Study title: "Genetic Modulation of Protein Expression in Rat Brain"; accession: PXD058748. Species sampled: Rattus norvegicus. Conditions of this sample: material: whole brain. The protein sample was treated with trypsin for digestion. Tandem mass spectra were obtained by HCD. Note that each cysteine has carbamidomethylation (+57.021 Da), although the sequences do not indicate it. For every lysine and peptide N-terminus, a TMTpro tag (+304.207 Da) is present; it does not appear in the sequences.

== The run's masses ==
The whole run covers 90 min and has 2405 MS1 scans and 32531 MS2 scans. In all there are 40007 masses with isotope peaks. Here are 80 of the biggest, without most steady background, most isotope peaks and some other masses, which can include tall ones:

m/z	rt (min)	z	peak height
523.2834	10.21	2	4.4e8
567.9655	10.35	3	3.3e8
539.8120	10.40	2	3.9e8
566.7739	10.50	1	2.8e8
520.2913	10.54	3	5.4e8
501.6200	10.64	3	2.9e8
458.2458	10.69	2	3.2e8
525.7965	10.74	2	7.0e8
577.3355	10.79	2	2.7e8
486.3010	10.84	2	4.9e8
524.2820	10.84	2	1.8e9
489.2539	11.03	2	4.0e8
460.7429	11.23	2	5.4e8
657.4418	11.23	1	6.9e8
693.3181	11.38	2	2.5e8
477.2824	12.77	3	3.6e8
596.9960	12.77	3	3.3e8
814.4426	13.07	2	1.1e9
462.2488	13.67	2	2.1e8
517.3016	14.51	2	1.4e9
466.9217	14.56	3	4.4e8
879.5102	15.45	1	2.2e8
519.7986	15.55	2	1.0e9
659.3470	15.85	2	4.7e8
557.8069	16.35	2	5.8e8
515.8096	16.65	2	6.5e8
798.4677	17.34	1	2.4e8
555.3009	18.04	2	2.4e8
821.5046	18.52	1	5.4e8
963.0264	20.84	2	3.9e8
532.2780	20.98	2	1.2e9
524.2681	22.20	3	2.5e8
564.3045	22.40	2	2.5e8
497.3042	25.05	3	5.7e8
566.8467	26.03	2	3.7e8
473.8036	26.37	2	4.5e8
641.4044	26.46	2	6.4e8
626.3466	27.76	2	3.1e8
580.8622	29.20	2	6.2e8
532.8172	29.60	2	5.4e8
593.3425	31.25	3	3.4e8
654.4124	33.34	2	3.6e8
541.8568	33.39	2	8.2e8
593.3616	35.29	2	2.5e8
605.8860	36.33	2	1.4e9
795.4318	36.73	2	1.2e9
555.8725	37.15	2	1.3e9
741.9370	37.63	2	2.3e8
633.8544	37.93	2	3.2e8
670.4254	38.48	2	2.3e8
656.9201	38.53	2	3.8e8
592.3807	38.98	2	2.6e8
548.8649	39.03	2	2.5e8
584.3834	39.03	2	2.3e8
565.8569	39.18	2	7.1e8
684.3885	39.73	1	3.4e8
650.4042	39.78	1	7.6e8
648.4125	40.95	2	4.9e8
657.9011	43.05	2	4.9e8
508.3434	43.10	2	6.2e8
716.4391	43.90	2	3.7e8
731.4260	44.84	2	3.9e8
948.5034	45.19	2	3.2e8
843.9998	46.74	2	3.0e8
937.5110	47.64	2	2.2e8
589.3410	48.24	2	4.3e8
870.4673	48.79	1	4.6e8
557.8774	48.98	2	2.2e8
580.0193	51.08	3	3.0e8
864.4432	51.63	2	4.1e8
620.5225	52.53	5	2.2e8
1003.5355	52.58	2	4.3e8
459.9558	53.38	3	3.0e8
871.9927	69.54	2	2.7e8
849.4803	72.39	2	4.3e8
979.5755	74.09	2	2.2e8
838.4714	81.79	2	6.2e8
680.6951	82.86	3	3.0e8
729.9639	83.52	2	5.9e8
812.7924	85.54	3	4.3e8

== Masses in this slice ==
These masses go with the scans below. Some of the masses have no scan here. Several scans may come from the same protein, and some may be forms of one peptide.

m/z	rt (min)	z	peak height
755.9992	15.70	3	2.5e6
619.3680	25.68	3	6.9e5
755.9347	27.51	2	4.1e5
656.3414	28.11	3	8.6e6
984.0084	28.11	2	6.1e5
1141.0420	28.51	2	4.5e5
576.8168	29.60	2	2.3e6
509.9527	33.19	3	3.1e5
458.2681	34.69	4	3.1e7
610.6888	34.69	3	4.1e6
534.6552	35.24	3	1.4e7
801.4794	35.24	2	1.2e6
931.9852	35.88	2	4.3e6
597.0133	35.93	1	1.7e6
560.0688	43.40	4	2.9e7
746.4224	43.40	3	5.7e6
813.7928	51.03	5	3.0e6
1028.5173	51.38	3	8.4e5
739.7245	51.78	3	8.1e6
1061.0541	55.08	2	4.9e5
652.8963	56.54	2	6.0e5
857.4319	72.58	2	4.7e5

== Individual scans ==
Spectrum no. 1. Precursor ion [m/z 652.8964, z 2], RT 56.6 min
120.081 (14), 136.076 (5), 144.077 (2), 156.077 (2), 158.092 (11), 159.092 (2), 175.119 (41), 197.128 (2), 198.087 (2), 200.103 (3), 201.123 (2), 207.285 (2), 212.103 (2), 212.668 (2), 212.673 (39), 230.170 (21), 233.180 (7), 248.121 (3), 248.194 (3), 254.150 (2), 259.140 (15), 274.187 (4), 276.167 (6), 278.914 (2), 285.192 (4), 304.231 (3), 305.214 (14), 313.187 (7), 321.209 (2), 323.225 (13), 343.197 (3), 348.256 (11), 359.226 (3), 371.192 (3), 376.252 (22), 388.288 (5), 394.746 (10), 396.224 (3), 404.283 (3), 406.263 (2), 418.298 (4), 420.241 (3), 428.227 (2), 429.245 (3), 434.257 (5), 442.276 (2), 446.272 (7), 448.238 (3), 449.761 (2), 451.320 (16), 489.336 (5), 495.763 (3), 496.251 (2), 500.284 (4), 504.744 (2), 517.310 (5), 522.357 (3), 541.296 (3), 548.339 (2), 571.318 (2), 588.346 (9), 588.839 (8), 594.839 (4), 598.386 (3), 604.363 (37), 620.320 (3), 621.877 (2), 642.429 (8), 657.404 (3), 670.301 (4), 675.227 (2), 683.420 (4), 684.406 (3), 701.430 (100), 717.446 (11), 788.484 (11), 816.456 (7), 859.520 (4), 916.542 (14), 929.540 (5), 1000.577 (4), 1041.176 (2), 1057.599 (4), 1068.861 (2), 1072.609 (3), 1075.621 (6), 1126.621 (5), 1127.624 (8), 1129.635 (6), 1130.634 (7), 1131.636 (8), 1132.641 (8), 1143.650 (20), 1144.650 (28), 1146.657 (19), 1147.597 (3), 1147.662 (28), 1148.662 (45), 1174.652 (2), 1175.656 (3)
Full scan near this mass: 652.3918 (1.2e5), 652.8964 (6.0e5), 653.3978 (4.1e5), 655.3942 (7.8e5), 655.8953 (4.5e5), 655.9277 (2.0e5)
Candidate: ALDIAAGITR
Probability correct: 99%
Lower-ranked matches: none in contention
From: Receptor expression-enhancing protein 6 (Reep6, Q5XI60)
Interpreted peaks: 158.092 [y1-NH3], 175.119 [y1], 200.103 [internal AAG], 259.140 [y2-NH3], 276.167 [y2], 305.214 [cleaved tag], 313.187 [internal IAAG], 343.197 [internal AGIT], 348.256 [a1], 371.192 [internal DIAA], 376.252 [b1], 429.245 [y4-NH3], 446.272 [y4], 489.336 [b2], 500.284 [y5-NH3], 517.310 [y5], 571.318 [y6-NH3], 588.346 [y6], 604.363 [b3], 683.420 [y7-H2O], 684.406 [y7-NH3], 701.430 [y7], 717.446 [b4], 788.484 [b5], 816.456 [y8], 859.520 [b6], 916.542 [b7], 929.540 [y9]

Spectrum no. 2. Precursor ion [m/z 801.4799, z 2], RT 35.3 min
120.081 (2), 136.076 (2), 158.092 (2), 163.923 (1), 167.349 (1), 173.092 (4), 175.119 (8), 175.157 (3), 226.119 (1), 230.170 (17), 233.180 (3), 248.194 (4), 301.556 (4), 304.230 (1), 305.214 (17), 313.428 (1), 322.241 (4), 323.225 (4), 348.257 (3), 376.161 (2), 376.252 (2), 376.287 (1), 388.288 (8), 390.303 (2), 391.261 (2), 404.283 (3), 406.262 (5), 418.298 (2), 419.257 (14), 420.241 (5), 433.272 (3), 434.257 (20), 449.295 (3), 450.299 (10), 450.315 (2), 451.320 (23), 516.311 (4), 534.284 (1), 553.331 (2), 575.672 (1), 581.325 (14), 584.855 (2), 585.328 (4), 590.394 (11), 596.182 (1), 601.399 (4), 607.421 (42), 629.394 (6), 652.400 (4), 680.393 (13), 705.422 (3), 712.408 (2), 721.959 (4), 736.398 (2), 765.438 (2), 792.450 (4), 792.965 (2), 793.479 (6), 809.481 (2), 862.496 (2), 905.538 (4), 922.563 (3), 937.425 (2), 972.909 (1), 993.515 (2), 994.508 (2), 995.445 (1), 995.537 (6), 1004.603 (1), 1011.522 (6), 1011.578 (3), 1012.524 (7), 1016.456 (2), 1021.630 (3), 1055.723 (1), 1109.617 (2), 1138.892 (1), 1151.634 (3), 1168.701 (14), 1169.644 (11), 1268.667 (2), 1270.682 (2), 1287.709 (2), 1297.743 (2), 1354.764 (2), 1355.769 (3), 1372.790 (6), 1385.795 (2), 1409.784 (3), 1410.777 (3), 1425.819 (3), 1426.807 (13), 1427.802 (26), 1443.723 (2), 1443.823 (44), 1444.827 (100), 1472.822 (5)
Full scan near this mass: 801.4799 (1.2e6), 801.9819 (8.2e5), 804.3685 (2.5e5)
Candidate: EFVISDRK
Probability correct: 98%
Lower-ranked matches: none in contention
From: Coactosin-like protein (Cotl1, B0BNA5)
Interpreted peaks: 120.081 [F immonium], 305.214 [cleaved tag], 406.262 [a1], 434.257 [b1], 451.320 [y1], 553.331 [a2], 581.325 [b2], 584.855 [y7^2+], 590.394 [y2-NH3], 607.421 [y2], 652.400 [a3], 680.393 [b3], 705.422 [y3-NH3], 792.450 [y4-NH3], 792.965 [p-NH3^2+], 793.479 [b4], 809.481 [y4], 862.496 [b5-H2O], 905.538 [y5-NH3], 922.563 [y5], 995.537 [b6], 1004.603 [y6-NH3], 1021.630 [y6], 1151.634 [b7], 1168.701 [y7]

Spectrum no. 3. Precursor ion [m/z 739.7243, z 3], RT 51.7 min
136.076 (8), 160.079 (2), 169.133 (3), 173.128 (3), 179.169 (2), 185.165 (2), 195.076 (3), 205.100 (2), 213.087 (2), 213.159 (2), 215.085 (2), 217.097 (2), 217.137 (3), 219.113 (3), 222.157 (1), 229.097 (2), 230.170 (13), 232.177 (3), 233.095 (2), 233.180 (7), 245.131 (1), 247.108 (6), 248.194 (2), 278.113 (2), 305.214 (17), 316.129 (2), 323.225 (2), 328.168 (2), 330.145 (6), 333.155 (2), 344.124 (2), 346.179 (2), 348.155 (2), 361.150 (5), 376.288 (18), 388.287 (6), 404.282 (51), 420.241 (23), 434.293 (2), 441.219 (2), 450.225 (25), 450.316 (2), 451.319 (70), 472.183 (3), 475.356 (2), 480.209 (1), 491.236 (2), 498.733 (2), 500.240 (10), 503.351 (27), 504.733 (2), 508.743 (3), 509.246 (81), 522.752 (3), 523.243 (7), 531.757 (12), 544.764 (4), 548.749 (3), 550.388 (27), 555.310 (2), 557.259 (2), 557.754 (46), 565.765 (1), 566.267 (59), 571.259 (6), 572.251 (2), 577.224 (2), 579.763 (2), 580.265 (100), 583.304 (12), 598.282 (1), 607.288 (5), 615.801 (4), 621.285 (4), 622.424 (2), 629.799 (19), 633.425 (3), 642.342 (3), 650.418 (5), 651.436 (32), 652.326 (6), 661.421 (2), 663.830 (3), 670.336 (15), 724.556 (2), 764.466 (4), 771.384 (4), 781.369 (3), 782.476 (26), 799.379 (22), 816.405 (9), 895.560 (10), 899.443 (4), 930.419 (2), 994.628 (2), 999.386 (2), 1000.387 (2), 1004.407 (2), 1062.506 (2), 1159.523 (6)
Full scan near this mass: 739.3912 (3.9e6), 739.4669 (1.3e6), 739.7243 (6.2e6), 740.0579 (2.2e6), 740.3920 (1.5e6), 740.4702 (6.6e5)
Candidate: DYSEM[Oxidation]YNVIMTVK
Probability correct: 90%
Lower-ranked matches: none in contention
From: Sodium-dependent neutral amino acid transporter SLC6A17 (Slc6a17, P31662)
Interpreted peaks: 136.076 [Y immonium], 305.214 [cleaved tag], 328.168 [internal IMT-H2O], 346.179 [internal IMT], 420.241 [b1], 434.293 [y1-NH3], 451.319 [y1], 550.388 [y2], 555.310 [a2], 583.304 [b2], 633.425 [y3-H2O], 642.342 [a3], 651.436 [y3], 652.326 [b3-H2O], 670.336 [b3], 764.466 [y4-H2O], 771.384 [a4], 781.369 [b4-H2O], 782.476 [y4], 799.379 [b4], 895.560 [y5], 994.628 [y6], 1159.523 [b7-CH4SO]

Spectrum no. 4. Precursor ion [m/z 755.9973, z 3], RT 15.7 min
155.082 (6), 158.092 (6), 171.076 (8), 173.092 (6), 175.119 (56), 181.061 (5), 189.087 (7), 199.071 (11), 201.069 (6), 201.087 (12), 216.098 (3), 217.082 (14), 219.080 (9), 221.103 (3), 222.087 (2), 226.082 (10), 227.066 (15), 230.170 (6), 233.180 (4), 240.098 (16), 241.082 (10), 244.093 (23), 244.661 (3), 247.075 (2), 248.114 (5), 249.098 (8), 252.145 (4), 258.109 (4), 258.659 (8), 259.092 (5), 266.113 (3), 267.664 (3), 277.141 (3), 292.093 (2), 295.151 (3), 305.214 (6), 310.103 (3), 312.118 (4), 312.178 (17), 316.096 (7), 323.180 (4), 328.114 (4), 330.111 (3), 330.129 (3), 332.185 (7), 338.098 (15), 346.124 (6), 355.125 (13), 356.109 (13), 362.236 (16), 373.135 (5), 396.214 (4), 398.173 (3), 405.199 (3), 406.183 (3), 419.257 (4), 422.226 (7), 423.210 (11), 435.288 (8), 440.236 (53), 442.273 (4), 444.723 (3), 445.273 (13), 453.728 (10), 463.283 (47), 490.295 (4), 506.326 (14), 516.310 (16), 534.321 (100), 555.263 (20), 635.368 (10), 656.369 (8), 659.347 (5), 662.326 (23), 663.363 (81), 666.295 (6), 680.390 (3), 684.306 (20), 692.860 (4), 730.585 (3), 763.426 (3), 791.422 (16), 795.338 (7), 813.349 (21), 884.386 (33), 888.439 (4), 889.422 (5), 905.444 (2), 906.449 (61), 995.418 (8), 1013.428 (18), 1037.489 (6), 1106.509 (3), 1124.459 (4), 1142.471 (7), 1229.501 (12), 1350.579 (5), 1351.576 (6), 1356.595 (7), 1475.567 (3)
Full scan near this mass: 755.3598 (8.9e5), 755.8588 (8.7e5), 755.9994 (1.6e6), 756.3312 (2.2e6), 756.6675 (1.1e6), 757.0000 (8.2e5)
Candidate: GTAEQDMSEEAEEDQHR
Probability correct: 99%
Lower-ranked matches: none in contention
From: Erythrocyte membrane protein band 4.1-like 2 (Epb41l2, A0A0G2K162)
Interpreted peaks: 155.082 [internal TA-H2O], 158.092 [y1-NH3], 173.092 [internal TA], 175.119 [y1], 189.087 [internal SE-CO], 199.071 [internal SE-H2O], 201.069 [internal MS-H2O], 201.087 [internal AE], 216.098 [internal QD-CO], 217.082 [internal SE], 219.080 [internal MS], 240.098 [internal EQ-H2O], 241.082 [internal EE-H2O], 244.093 [internal QD], 247.075 [internal DM], 258.109 [internal EQ], 259.092 [internal EE], 295.151 [y2-NH3], 305.214 [cleaved tag], 312.118 [internal EEA-H2O], 312.178 [y2], 328.114 [internal SEE-H2O], 330.129 [internal EEA], 346.124 [internal SEE], 355.125 [internal EQD-H2O], 362.236 [b1], 373.135 [internal EQD], 398.173 [y6-H2O^2+], 422.226 [y3-H2O], 423.210 [y3-NH3], 435.288 [a2], 440.236 [y3], 445.273 [b2-H2O], 463.283 [b2], 506.326 [a3], 516.310 [b3-H2O], 534.321 [b3], 555.263 [y4], 635.368 [a4], 663.363 [b4], 666.295 [y5-H2O], 684.306 [y5], 763.426 [a5], 791.422 [b5], 795.338 [y6-H2O], 813.349 [y6], 884.386 [y7], 888.439 [b6-H2O], 889.422 [b6-NH3], 906.449 [b6], 995.418 [y8-H2O], 1013.428 [y8], 1037.489 [b7], 1106.509 [b8-H2O], 1124.459 [y9-H2O], 1142.471 [y9], 1229.501 [y10], 1475.567 [y12]

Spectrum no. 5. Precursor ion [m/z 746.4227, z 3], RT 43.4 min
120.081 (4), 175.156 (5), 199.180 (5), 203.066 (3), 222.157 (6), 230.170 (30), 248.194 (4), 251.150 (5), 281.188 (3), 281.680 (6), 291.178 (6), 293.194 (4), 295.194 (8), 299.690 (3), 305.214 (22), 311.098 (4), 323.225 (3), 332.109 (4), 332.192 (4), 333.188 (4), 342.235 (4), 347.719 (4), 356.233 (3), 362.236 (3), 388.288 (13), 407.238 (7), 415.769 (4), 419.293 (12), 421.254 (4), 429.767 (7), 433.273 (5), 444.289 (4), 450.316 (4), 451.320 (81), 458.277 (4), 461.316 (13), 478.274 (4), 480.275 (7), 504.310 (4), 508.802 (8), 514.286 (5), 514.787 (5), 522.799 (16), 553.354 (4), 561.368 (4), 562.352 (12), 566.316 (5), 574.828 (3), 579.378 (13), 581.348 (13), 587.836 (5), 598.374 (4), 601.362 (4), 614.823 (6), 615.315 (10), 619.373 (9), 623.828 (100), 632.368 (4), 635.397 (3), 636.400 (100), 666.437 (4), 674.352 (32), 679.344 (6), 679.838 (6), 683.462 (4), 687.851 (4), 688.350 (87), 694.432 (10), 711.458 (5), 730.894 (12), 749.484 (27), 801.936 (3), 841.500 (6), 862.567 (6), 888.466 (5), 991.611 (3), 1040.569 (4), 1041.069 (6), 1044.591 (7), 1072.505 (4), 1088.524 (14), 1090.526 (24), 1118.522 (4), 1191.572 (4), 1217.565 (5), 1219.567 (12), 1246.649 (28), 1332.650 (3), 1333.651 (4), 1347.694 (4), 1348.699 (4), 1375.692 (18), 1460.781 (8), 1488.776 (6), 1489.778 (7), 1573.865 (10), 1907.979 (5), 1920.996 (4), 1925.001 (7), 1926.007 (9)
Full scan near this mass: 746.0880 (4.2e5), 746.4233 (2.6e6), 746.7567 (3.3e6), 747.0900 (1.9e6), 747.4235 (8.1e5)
Candidate: RHIFGESDELIGQK
Probability correct: 99%
Lower-ranked matches: none in contention
From: Triosephosphate isomerase (Tpi1, P48500)
Interpreted peaks: 120.081 [F immonium], 203.066 [internal SD], 251.150 [internal HI], 281.680 [y2-NH3^2+], 291.178 [b2-NH3^2+], 299.690 [b2^2+], 305.214 [cleaved tag], 332.109 [internal ESD], 347.719 [b3-NH3^2+], 356.233 [b3^2+], 421.254 [b4-NH3^2+], 429.767 [b4^2+], 451.320 [y1], 458.277 [b5^2+], 461.316 [b1], 514.286 [b6-NH3^2+], 514.787 [b6-NH3^2+ M+1], 522.799 [b6^2+], 561.368 [y2-H2O], 562.352 [y2-NH3], 566.316 [b7^2+], 579.378 [y2], 581.348 [b2-NH3], 598.374 [b2], 614.823 [b8-H2O^2+], 615.315 [b8-NH3^2+], 619.373 [y3-NH3], 623.828 [b8^2+], 636.400 [y3], 679.344 [b9-H2O^2+], 679.838 [b9-NH3^2+], 683.462 [a3], 688.350 [b9^2+], 694.432 [b3-NH3], 711.458 [b3], 749.484 [y4], 841.500 [b4-NH3], 862.567 [y5], 991.611 [y6], 1044.591 [b6], 1246.649 [b8], 1347.694 [a9], 1348.699 [a9 M+1], 1375.692 [b9], 1460.781 [a10], 1488.776 [b10], 1489.778 [b10 M+1]

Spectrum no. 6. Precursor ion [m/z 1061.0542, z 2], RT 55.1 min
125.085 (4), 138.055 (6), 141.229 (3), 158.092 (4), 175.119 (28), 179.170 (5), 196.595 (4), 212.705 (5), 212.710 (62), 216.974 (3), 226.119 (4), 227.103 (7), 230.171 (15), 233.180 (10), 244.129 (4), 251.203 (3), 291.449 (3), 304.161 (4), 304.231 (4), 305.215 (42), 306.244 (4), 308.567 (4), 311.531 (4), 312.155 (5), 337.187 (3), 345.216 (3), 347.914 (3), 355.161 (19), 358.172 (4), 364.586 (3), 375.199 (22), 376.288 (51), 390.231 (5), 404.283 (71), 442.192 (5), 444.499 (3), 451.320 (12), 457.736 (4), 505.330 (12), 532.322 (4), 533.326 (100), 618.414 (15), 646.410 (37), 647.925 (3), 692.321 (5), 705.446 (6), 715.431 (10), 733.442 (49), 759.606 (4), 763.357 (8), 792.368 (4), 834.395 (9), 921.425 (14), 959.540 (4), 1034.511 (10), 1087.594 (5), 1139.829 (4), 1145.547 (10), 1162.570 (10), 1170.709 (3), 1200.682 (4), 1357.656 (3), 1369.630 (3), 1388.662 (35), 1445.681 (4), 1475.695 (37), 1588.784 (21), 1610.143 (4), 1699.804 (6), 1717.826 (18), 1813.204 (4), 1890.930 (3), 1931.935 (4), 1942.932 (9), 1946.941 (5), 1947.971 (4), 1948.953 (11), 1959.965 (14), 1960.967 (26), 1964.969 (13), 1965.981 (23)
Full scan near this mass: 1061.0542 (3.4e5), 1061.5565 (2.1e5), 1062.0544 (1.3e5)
Candidate: VEISPEQLSAASTEAER
Probability correct: 99%
Lower-ranked matches: none in contention
From: Lys-63-specific deubiquitinase BRCC36 (Brcc3, B2RYM5)
Interpreted peaks: 158.092 [y1-NH3], 175.119 [y1], 227.103 [internal PE], 304.161 [y2], 305.215 [cleaved tag], 355.161 [internal PEQ], 358.172 [y3-NH3], 375.199 [y3], 376.288 [a1], 404.283 [b1], 442.192 [internal SPEQ], 505.330 [a2], 533.326 [b2], 618.414 [a3], 646.410 [b3], 692.321 [y6], 705.446 [a4], 715.431 [b4-H2O], 733.442 [b4], 763.357 [y7], 834.395 [y8], 921.425 [y9], 959.540 [b6], 1034.511 [y10], 1087.594 [b7], 1145.547 [y11-NH3], 1162.570 [y11], 1200.682 [b8], 1388.662 [y13], 1475.695 [y14], 1588.784 [y15], 1699.804 [y16-H2O], 1717.826 [y16]

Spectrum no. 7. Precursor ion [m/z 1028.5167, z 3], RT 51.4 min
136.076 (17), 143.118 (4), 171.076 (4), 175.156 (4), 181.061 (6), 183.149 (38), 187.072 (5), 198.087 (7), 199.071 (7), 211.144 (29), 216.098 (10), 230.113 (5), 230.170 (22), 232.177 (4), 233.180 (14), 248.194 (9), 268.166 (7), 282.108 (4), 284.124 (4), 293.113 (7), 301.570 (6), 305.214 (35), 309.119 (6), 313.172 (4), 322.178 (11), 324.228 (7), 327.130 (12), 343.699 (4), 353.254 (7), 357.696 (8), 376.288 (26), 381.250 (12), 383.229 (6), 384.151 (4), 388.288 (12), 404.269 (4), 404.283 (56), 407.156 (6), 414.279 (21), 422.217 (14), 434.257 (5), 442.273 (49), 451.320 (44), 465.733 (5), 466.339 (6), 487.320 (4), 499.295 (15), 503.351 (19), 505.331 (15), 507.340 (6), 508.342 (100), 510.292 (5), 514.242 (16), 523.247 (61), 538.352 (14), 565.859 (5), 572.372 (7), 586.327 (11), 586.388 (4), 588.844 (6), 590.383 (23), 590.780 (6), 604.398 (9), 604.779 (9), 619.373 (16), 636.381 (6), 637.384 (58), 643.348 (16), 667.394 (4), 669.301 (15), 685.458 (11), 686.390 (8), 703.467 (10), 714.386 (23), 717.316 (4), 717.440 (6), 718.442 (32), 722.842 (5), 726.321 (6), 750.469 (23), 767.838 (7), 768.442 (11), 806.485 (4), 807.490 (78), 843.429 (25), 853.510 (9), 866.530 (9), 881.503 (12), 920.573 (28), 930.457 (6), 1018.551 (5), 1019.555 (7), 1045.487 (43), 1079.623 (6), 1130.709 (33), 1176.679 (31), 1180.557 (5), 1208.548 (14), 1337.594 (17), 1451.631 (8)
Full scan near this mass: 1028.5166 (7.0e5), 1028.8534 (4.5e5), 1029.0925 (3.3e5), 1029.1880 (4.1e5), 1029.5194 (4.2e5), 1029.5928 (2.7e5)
Candidate: HGSGAESDYENTQSGEPLLGLEGK
Probability correct: 99%
Lower-ranked matches: none in contention
From: ARF GTPase-activating protein GIT1 (Git1, Q9Z272)
Interpreted peaks: 136.076 [Y immonium], 183.149 [internal PL-CO], 187.072 [internal GE], 198.087 [internal NT-H2O], 211.144 [internal PL], 216.098 [internal NT], 230.113 [internal TQ], 284.124 [internal GEP], 293.113 [internal YE], 305.214 [cleaved tag], 313.172 [b4-H2O^2+], 322.178 [b4^2+], 324.228 [internal PLL], 357.696 [b5^2+], 381.250 [internal PLLG], 407.156 [internal YEN], 414.279 [a1], 422.217 [b6^2+], 442.273 [b1], 451.320 [y1], 465.733 [b7^2+], 499.295 [b2], 508.342 [y2], 514.242 [b8-H2O^2+], 523.247 [b8^2+], 565.859 [y8^2+], 586.327 [b3], 604.779 [b9^2+], 619.373 [y3-H2O], 637.384 [y3], 643.348 [b4], 669.301 [b10^2+], 686.390 [a5], 714.386 [b5], 717.316 [b11-H2O^2+], 726.321 [b11^2+], 750.469 [y4], 767.838 [b12-H2O^2+], 807.490 [y5], 843.429 [b6], 920.573 [y6], 930.457 [b7], 1045.487 [b8], 1130.709 [y8], 1180.557 [a9], 1208.548 [b9], 1337.594 [b10], 1451.631 [b11]

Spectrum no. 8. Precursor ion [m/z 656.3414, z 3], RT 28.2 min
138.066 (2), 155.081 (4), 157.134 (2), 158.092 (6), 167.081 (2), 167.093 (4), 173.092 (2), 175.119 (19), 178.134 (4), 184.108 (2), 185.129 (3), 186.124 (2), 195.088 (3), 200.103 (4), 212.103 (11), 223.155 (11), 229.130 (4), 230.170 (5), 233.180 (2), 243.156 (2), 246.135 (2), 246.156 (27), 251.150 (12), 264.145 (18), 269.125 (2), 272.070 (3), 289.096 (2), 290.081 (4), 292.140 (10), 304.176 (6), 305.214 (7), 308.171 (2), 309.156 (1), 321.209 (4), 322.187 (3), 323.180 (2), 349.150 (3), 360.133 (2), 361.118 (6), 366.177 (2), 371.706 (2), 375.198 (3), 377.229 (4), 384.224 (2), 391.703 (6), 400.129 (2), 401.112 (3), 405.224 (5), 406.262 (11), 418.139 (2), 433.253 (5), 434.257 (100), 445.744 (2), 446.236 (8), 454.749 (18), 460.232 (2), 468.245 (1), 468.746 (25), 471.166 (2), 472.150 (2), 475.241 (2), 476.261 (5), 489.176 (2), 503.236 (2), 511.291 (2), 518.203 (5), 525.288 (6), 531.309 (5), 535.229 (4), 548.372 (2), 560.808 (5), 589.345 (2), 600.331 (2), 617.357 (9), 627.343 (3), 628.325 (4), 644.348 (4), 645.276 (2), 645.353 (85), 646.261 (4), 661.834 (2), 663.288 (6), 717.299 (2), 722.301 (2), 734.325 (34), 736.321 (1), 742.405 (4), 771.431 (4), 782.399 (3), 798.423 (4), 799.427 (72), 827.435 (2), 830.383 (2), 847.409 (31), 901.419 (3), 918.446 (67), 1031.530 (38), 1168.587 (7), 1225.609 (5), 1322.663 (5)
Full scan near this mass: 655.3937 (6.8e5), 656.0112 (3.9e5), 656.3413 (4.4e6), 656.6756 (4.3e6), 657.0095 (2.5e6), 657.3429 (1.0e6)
Candidate: EPNPGHLAIAQCEAR
Probability correct: 99%
Lower-ranked matches: none in contention
From: NAD-dependent protein deacylase sirtuin-5, mitochondrial (Sirt5, Q68FX9)
Interpreted peaks: 155.081 [internal PG], 157.134 [internal LA-CO], 158.092 [y1-NH3], 167.093 [internal GH-CO], 175.119 [y1], 184.108 [internal PN-CO], 185.129 [internal LA], 195.088 [internal GH], 200.103 [internal AQ], 212.103 [internal PN], 223.155 [internal HL-CO], 229.130 [y2-NH3], 246.156 [y2], 251.150 [internal HL], 269.125 [internal NPG], 272.070 [internal CE-H2O], 289.096 [internal QC], 290.081 [internal CE], 292.140 [internal PGH], 305.214 [cleaved tag], 308.171 [internal GHL], 309.156 [internal PNP], 322.187 [internal HLA], 360.133 [internal AQC], 361.118 [internal CEA], 366.177 [internal PNPG], 375.198 [y3], 384.224 [internal AIAQ], 400.129 [internal QCE-H2O], 405.224 [internal PGHL], 406.262 [a1], 418.139 [internal QCE], 434.257 [b1], 460.232 [b6-NH3^2+], 468.746 [b6^2+], 476.261 [internal PGHLA], 489.176 [internal AQCE], 503.236 [internal PNPGH], 518.203 [y4-NH3], 525.288 [b7^2+], 531.309 [b2], 535.229 [y4], 560.808 [b8^2+], 589.345 [internal PGHLAI], 627.343 [b3-H2O], 628.325 [b3-NH3], 644.348 [b10-NH3^2+], 645.276 [y5-H2O], 645.353 [b3], 646.261 [y5-NH3], 661.834 [y12^2+], 663.288 [y5], 717.299 [y6-NH3], 734.325 [y6], 742.405 [b4], 771.431 [a5], 782.399 [b5-NH3], 799.427 [b5], 830.383 [y7-NH3], 847.409 [y7], 901.419 [y8-NH3], 918.446 [y8], 1031.530 [y9], 1168.587 [y10], 1225.609 [y11], 1322.663 [y12]

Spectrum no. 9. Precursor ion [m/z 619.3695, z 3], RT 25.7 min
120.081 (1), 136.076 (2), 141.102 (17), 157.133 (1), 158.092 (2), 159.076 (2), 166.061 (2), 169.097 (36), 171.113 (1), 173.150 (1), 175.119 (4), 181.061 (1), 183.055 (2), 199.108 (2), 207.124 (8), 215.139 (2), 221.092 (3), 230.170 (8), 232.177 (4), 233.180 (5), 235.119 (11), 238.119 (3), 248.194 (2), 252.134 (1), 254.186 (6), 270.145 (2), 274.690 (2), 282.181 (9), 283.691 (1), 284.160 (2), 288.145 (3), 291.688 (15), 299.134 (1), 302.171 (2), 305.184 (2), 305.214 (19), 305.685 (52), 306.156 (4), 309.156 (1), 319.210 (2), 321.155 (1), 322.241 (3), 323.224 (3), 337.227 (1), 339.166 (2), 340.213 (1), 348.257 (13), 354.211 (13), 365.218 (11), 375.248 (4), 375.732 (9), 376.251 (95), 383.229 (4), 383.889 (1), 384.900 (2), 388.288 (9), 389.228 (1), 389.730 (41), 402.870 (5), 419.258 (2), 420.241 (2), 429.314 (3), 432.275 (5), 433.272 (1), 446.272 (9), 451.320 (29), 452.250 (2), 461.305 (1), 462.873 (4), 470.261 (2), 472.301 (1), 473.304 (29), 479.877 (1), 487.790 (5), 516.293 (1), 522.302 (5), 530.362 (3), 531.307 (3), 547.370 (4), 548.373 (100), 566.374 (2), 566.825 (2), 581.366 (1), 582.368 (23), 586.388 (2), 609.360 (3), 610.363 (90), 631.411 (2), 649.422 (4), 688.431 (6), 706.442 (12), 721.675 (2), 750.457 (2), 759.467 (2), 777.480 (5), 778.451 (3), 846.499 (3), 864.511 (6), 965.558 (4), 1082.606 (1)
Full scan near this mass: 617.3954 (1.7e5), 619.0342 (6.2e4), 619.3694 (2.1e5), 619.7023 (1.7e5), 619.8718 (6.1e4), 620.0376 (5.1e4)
Candidate: APHPAITSAGTPK
Probability correct: 99%
Lower-ranked matches: none in contention
From: Cyclin-dependent kinase 5 activator 1 (Cdk5r1, P61810)
Interpreted peaks: 141.102 [internal PA-CO], 159.076 [internal SA], 169.097 [internal PA], 171.113 [internal TP-CO], 199.108 [internal TP], 207.124 [internal PH-CO], 215.139 [internal IT], 235.119 [internal PH], 274.690 [y2^2+], 282.181 [internal PAI], 284.160 [internal ITS-H2O], 302.171 [internal ITS], 305.214 [cleaved tag], 305.685 [b3^2+], 306.156 [internal HPA], 348.257 [a1], 354.211 [b4^2+], 376.251 [b1], 383.229 [internal PAIT], 389.730 [b5^2+], 446.272 [b6^2+], 451.320 [y1], 470.261 [internal PAITS], 473.304 [b2], 487.790 [b7-H2O^2+], 516.293 [internal PHPAI], 530.362 [y2-H2O], 531.307 [b8-H2O^2+], 548.373 [y2], 566.825 [b9-H2O^2+], 582.368 [a3], 610.363 [b3], 631.411 [y3-H2O], 649.422 [y3], 688.431 [y4-H2O], 706.442 [y4], 750.457 [a5], 759.467 [y5-H2O], 777.480 [y5], 778.451 [b5], 846.499 [y6-H2O], 864.511 [y6], 965.558 [y7]

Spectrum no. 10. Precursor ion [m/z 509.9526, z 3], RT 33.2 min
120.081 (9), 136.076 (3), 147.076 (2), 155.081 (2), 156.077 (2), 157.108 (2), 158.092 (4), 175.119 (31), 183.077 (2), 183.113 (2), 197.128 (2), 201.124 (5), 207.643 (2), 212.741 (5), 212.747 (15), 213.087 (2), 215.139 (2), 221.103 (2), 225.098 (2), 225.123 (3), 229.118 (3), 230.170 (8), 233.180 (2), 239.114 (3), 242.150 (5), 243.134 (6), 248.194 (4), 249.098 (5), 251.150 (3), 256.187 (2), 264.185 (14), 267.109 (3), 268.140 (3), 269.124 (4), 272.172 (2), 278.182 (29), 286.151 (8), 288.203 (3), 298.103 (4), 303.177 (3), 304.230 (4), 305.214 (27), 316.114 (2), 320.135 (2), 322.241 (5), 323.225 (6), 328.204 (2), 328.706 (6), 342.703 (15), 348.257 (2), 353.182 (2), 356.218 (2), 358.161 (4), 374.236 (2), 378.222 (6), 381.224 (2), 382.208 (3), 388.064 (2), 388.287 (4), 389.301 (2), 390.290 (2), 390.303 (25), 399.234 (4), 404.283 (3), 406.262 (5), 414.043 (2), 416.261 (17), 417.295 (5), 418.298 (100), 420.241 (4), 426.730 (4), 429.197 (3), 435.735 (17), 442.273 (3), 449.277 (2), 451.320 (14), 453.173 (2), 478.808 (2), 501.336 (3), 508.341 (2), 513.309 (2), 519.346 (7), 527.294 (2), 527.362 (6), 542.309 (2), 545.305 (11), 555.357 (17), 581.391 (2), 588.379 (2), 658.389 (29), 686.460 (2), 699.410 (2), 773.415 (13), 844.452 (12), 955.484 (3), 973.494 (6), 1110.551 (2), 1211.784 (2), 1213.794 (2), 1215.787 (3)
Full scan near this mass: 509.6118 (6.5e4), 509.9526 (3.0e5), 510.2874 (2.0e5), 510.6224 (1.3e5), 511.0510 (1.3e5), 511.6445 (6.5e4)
Candidate: LHEADLELQR
Probability correct: 99%
Lower-ranked matches: none in contention
From: Hook microtubule-tethering protein 2 (Hook2, A0ABK0LU36)
Interpreted peaks: 157.108 [y1-H2O], 158.092 [y1-NH3], 175.119 [y1], 201.124 [internal DL-CO], 215.139 [internal LE-CO], 225.123 [internal LE-H2O], 229.118 [internal DL], 239.114 [internal HE-CO], 242.150 [internal LQ], 243.134 [internal LE], 249.098 [internal HE-H2O], 267.109 [internal HE], 278.182 [b2^2+], 286.151 [y2-NH3], 298.103 [internal EAD-H2O], 303.177 [y2], 305.214 [cleaved tag], 316.114 [internal EAD], 342.703 [b3^2+], 356.218 [internal LEL], 358.161 [internal DLE], 378.222 [b4^2+], 390.303 [a1], 399.234 [y3-NH3], 416.261 [y3], 418.298 [b1], 426.730 [b5-H2O^2+], 429.197 [internal EADL], 435.735 [b5^2+], 453.173 [internal HEAD], 527.294 [y4-H2O], 527.362 [a2], 545.305 [y4], 555.357 [b2], 658.389 [y5], 773.415 [y6], 844.452 [y7], 955.484 [y8-H2O], 973.494 [y8], 1110.551 [y9]

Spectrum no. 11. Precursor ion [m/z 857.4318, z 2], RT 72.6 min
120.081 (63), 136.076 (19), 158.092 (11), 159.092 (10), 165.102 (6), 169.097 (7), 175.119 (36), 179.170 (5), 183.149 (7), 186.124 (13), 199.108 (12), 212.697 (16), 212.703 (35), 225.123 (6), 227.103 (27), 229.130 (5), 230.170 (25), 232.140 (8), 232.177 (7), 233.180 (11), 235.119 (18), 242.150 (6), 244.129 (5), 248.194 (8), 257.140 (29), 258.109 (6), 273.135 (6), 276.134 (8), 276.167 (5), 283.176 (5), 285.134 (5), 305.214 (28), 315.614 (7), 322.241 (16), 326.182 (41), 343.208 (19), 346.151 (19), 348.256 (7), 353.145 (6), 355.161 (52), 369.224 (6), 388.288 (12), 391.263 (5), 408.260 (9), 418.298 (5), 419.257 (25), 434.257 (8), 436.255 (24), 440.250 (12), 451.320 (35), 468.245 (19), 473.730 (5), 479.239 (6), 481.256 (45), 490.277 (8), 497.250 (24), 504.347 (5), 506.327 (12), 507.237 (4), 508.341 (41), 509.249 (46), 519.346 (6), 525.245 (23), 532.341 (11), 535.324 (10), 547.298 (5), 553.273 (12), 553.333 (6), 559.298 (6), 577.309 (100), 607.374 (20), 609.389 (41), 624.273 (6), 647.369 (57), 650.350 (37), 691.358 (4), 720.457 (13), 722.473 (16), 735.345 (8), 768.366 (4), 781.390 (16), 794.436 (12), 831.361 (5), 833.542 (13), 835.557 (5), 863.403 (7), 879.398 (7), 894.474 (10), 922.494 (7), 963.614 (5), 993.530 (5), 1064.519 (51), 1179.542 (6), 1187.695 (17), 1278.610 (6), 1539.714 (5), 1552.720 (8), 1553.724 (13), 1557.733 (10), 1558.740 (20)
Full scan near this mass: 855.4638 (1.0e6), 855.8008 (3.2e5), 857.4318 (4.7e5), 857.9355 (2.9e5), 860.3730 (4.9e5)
Candidate: MVDMLQDSFPAR
Probability correct: 99%
Lower-ranked matches: none in contention
From: Retinaldehyde-binding protein 1 (Rlbp1, A6JC48)
Interpreted peaks: 120.081 [F immonium], 158.092 [y1-NH3], 175.119 [y1], 229.130 [y2-NH3], 305.214 [cleaved tag], 326.182 [y3-NH3], 343.208 [y3], 408.260 [a1], 436.255 [b1], 490.277 [y4], 535.324 [b2], 559.298 [y5-H2O], 577.309 [y5], 650.350 [b3], 781.390 [b4], 894.474 [b5], 1064.519 [y9], 1179.542 [y10], 1278.610 [y11]

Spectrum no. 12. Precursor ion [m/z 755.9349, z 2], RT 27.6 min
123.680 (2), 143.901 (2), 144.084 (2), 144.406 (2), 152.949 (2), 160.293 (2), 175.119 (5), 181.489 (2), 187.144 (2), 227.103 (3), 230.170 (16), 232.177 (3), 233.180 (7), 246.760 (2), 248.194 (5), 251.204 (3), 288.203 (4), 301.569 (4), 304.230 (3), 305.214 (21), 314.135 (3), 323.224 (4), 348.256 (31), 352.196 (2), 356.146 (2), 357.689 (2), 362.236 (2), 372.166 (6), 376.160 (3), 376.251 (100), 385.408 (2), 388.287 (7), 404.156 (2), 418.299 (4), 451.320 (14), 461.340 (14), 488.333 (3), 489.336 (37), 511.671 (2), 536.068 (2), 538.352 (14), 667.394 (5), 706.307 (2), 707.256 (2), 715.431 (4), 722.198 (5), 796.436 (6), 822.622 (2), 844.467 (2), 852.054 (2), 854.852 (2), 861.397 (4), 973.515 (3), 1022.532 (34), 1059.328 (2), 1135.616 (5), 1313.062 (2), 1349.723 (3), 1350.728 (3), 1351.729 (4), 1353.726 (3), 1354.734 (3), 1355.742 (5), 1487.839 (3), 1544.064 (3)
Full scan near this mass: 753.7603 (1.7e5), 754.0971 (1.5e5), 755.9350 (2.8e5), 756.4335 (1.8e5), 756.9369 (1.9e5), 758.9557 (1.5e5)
Candidate: AIPEEESK
Probability correct: 99%
Lower-ranked matches: none in contention
From: Poly [ADP-ribose] polymerase (Parp14, F1LZ05)
Interpreted peaks: 227.103 [internal PE], 305.214 [cleaved tag], 348.256 [a1], 356.146 [internal PEE], 376.251 [b1], 451.320 [y1], 461.340 [a2], 489.336 [b2], 538.352 [y2], 667.394 [y3], 715.431 [b4], 796.436 [y4], 844.467 [b5], 973.515 [b6], 1022.532 [y6], 1135.616 [y7]

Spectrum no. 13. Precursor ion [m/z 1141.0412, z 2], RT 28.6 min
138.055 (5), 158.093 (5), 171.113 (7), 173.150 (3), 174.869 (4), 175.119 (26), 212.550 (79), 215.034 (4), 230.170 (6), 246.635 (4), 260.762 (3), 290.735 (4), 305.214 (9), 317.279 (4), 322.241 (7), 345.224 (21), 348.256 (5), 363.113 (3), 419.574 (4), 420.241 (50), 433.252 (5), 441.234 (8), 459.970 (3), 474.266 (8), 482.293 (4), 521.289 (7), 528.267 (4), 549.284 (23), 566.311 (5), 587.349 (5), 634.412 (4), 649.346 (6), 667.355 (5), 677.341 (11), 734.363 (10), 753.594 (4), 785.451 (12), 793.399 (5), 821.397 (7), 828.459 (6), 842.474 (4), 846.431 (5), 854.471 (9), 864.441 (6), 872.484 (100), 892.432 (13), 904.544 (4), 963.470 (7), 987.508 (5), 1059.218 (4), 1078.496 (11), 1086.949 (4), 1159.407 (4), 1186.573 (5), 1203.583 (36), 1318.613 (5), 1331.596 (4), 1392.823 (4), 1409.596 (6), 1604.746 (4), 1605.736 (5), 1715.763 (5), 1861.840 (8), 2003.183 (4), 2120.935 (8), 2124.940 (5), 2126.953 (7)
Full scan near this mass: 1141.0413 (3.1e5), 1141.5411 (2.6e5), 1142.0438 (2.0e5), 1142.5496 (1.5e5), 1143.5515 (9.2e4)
Candidate: DEQGSAADSEDSPTIEAVR
Probability correct: 99%
Lower-ranked matches: none in contention
From: Delta-aminolevulinic acid dehydratase (Alad, P06214)
Interpreted peaks: 158.093 [y1-NH3], 171.113 [internal AV], 175.119 [y1], 305.214 [cleaved tag], 345.224 [y3], 420.241 [b1], 441.234 [internal PTIE], 474.266 [y4], 521.289 [a2], 549.284 [b2], 587.349 [y5], 649.346 [a3], 677.341 [b3], 734.363 [b4], 785.451 [y7], 793.399 [a5], 821.397 [b5], 854.471 [y8-H2O], 864.441 [a6], 872.484 [y8], 892.432 [b6], 963.470 [b7], 987.508 [y9], 1078.496 [b8], 1203.583 [y11], 1318.613 [y12], 1409.596 [b11], 1604.746 [y16], 1605.736 [y16 M+1], 1715.763 [y17-NH3], 1861.840 [y18]

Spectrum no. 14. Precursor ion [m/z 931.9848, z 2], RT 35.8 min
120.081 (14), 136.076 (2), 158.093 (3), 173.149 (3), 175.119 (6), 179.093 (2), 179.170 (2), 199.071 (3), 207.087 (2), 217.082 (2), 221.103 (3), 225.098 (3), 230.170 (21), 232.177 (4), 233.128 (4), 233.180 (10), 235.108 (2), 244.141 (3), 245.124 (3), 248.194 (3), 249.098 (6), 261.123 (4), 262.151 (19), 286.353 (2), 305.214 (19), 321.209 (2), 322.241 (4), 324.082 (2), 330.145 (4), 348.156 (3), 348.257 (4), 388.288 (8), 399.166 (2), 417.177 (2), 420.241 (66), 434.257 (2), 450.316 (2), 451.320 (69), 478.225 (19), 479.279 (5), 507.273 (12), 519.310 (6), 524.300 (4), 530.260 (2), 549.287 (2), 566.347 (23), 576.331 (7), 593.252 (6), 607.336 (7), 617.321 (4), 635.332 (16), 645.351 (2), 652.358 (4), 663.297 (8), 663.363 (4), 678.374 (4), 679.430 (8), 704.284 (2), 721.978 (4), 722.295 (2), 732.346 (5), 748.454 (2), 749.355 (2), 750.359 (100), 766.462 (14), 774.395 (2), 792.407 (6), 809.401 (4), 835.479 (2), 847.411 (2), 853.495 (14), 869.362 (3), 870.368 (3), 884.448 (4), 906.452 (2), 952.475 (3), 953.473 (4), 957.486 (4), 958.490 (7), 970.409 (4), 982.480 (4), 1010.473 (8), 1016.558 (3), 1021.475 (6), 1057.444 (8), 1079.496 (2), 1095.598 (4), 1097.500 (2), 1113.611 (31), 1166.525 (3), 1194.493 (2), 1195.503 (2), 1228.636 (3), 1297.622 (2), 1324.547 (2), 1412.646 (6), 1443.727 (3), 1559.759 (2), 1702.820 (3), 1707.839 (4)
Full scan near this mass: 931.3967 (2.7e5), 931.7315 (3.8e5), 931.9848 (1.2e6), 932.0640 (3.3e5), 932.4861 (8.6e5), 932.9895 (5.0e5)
Candidate: DSQDPYSSLDK
Probability correct: 99%
Lower-ranked matches: none in contention
From: Tankyrase 1 binding protein 1 (Tnks1bp1, D3ZF26)
Interpreted peaks: 136.076 [Y immonium], 233.128 [internal PY-CO], 261.123 [internal PY], 305.214 [cleaved tag], 330.145 [internal PYS-H2O], 348.156 [internal PYS], 420.241 [b1], 451.320 [y1], 479.279 [a2], 507.273 [b2], 566.347 [y2], 607.336 [a3], 617.321 [b3-H2O], 635.332 [b3], 663.297 [internal PYSSLD], 679.430 [y3], 732.346 [b4-H2O], 748.454 [y4-H2O], 750.359 [b4], 766.462 [y4], 835.479 [y5-H2O], 847.411 [b5], 853.495 [y5], 982.480 [a6], 1010.473 [b6], 1016.558 [y6], 1079.496 [b7-H2O], 1095.598 [y7-H2O], 1097.500 [b7], 1113.611 [y7], 1166.525 [b8-H2O], 1228.636 [y8], 1297.622 [b9], 1412.646 [b10], 1443.727 [y10]

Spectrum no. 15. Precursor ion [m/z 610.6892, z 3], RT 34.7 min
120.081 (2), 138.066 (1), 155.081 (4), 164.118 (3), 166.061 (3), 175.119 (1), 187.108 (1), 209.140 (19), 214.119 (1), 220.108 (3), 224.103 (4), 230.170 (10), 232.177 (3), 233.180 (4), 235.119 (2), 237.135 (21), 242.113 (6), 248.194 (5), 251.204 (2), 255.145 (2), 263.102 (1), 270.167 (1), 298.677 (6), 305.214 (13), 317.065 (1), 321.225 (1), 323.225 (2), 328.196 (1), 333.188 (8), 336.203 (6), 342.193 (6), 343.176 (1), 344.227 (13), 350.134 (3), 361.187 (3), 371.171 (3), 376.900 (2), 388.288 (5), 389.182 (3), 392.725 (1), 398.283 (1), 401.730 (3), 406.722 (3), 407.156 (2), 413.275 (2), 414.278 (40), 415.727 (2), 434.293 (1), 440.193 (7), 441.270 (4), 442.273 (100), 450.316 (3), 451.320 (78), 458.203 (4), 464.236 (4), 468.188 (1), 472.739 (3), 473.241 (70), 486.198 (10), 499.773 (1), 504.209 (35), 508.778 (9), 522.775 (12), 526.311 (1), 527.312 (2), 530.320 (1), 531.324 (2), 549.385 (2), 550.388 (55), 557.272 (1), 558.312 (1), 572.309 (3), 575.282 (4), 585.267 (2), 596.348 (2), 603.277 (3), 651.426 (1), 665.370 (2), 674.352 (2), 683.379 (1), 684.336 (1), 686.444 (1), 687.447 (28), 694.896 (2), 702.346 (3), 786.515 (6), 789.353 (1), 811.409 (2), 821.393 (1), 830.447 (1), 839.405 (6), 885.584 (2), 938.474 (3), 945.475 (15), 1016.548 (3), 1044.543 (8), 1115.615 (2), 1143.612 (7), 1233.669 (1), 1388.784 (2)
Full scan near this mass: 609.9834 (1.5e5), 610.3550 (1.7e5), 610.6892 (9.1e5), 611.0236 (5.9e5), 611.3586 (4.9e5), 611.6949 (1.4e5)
Candidate: HPGSFDVVHVK
Probability correct: 99%
Lower-ranked matches: none in contention
From: Small ribosomal subunit protein eS4 (Rps4x, P62703)
Interpreted peaks: 120.081 [F immonium], 155.081 [internal PG], 209.140 [internal VH-CO], 224.103 [internal PGS-H2O], 237.135 [internal VH], 242.113 [internal PGS], 263.102 [internal FD], 270.167 [b2^2+], 298.677 [b3^2+], 305.214 [cleaved tag], 333.188 [b4-H2O^2+], 336.203 [internal VVH], 342.193 [b4^2+], 344.227 [y3^2+], 350.134 [internal SFD], 389.182 [internal PGSF], 406.722 [b5-H2O^2+], 407.156 [internal GSFD], 414.278 [a1], 415.727 [b5^2+], 434.293 [y1-NH3], 442.273 [b1], 451.320 [y1], 464.236 [b6-H2O^2+], 473.241 [b6^2+], 504.209 [internal PGSFD], 522.775 [b7^2+], 550.388 [y2], 572.309 [b8^2+], 596.348 [b3], 603.277 [internal PGSFDV], 665.370 [b4-H2O], 683.379 [b4], 687.447 [y3], 694.896 [y10^2+], 786.515 [y4], 830.447 [b5], 885.584 [y5], 945.475 [b6], 1016.548 [a7], 1044.543 [b7], 1115.615 [a8], 1143.612 [b8], 1388.784 [y10]

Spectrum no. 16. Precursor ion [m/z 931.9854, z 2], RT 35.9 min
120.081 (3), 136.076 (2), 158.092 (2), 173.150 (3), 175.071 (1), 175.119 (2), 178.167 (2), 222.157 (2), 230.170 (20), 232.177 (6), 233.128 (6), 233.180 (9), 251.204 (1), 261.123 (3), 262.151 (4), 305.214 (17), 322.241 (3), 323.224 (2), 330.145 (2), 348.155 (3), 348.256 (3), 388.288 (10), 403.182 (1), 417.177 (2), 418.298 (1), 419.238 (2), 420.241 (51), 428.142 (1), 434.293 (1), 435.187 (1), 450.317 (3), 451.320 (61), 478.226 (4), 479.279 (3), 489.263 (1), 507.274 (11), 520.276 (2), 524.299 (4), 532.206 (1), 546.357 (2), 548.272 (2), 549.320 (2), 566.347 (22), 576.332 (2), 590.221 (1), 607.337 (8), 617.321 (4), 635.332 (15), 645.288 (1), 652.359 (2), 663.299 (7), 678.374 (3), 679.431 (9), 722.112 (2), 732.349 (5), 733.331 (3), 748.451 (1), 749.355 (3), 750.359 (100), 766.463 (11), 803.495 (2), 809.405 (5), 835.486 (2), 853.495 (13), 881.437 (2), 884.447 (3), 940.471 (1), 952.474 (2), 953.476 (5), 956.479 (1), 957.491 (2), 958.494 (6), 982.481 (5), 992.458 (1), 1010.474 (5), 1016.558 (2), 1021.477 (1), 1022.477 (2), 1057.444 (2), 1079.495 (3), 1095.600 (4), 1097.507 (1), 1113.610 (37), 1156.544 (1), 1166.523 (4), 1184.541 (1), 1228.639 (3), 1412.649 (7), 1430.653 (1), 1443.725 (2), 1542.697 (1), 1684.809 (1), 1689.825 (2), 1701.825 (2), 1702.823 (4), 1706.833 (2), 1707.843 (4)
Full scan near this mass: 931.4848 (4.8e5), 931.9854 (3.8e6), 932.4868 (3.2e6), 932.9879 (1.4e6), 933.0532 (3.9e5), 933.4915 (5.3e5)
The same precursor as scan 14 and at about the same time. The peaks in common include that scan's y2, y3, y4, y5, y6, y7, y8 and y10.
Candidate: DSQDPYSSLDK
Probability correct: 99%
Lower-ranked matches: none in contention
From: Tankyrase 1 binding protein 1 (Tnks1bp1, D3ZF26)
Interpreted peaks: 136.076 [Y immonium], 175.071 [internal SS], 233.128 [internal PY-CO], 261.123 [internal PY], 305.214 [cleaved tag], 330.145 [internal PYS-H2O], 348.155 [internal PYS], 403.182 [internal SSLD], 420.241 [b1], 434.293 [y1-NH3], 435.187 [internal PYSS], 451.320 [y1], 479.279 [a2], 489.263 [b2-H2O], 507.274 [b2], 548.272 [internal PYSSL], 549.320 [y2-NH3], 566.347 [y2], 607.337 [a3], 617.321 [b3-H2O], 635.332 [b3], 663.299 [internal PYSSLD], 679.431 [y3], 732.349 [b4-H2O], 733.331 [b4-NH3], 748.451 [y4-H2O], 750.359 [b4], 766.463 [y4], 835.486 [y5-H2O], 853.495 [y5], 982.481 [a6], 992.458 [b6-H2O], 1010.474 [b6], 1016.558 [y6], 1079.495 [b7-H2O], 1095.600 [y7-H2O], 1097.507 [b7], 1113.610 [y7], 1156.544 [a8], 1166.523 [b8-H2O], 1184.541 [b8], 1228.639 [y8], 1412.649 [b10], 1443.725 [y10]

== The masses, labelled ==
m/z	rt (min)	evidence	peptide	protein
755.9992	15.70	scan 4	GTAEQDMSEEAEEDQHR	Epb41l2
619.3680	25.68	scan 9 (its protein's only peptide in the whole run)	APHPAITSAGTPK	Cdk5r1 (rests on one peptide)
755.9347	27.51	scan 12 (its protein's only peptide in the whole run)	AIPEEESK	Parp14 (rests on one peptide)
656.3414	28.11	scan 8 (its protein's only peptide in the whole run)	EPNPGHLAIAQCEAR	Sirt5 (rests on one peptide)
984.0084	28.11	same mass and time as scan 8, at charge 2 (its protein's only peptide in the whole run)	EPNPGHLAIAQCEAR	Sirt5 (rests on one peptide)
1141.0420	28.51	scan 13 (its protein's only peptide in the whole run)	DEQGSAADSEDSPTIEAVR	Alad (rests on one peptide)
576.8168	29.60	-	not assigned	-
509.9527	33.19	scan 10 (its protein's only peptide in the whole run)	LHEADLELQR	Hook2 (rests on one peptide)
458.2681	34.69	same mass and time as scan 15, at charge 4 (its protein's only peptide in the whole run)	HPGSFDVVHVK	Rps4x (rests on one peptide)
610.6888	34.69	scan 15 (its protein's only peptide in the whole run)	HPGSFDVVHVK	Rps4x (rests on one peptide)
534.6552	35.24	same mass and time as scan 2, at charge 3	EFVISDRK	Cotl1
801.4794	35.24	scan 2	EFVISDRK	Cotl1
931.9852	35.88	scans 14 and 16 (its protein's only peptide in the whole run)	DSQDPYSSLDK	Tnks1bp1 (rests on one peptide)
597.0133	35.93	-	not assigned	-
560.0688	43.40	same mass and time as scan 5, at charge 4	RHIFGESDELIGQK	Tpi1
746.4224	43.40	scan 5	RHIFGESDELIGQK	Tpi1
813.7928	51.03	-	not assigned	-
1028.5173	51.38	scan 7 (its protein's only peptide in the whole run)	HGSGAESDYENTQSGEPLLGLEGK	Git1 (rests on one peptide)
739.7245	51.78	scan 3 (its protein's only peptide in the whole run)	DYSEM[Oxidation]YNVIMTVK	Slc6a17 (rests on one peptide)
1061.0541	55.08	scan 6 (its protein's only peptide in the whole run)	VEISPEQLSAASTEAER	Brcc3 (rests on one peptide)
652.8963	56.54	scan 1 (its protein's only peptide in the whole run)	ALDIAAGITR	Reep6 (rests on one peptide)
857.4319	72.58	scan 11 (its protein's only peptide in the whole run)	MVDMLQDSFPAR	Rlbp1 (rests on one peptide)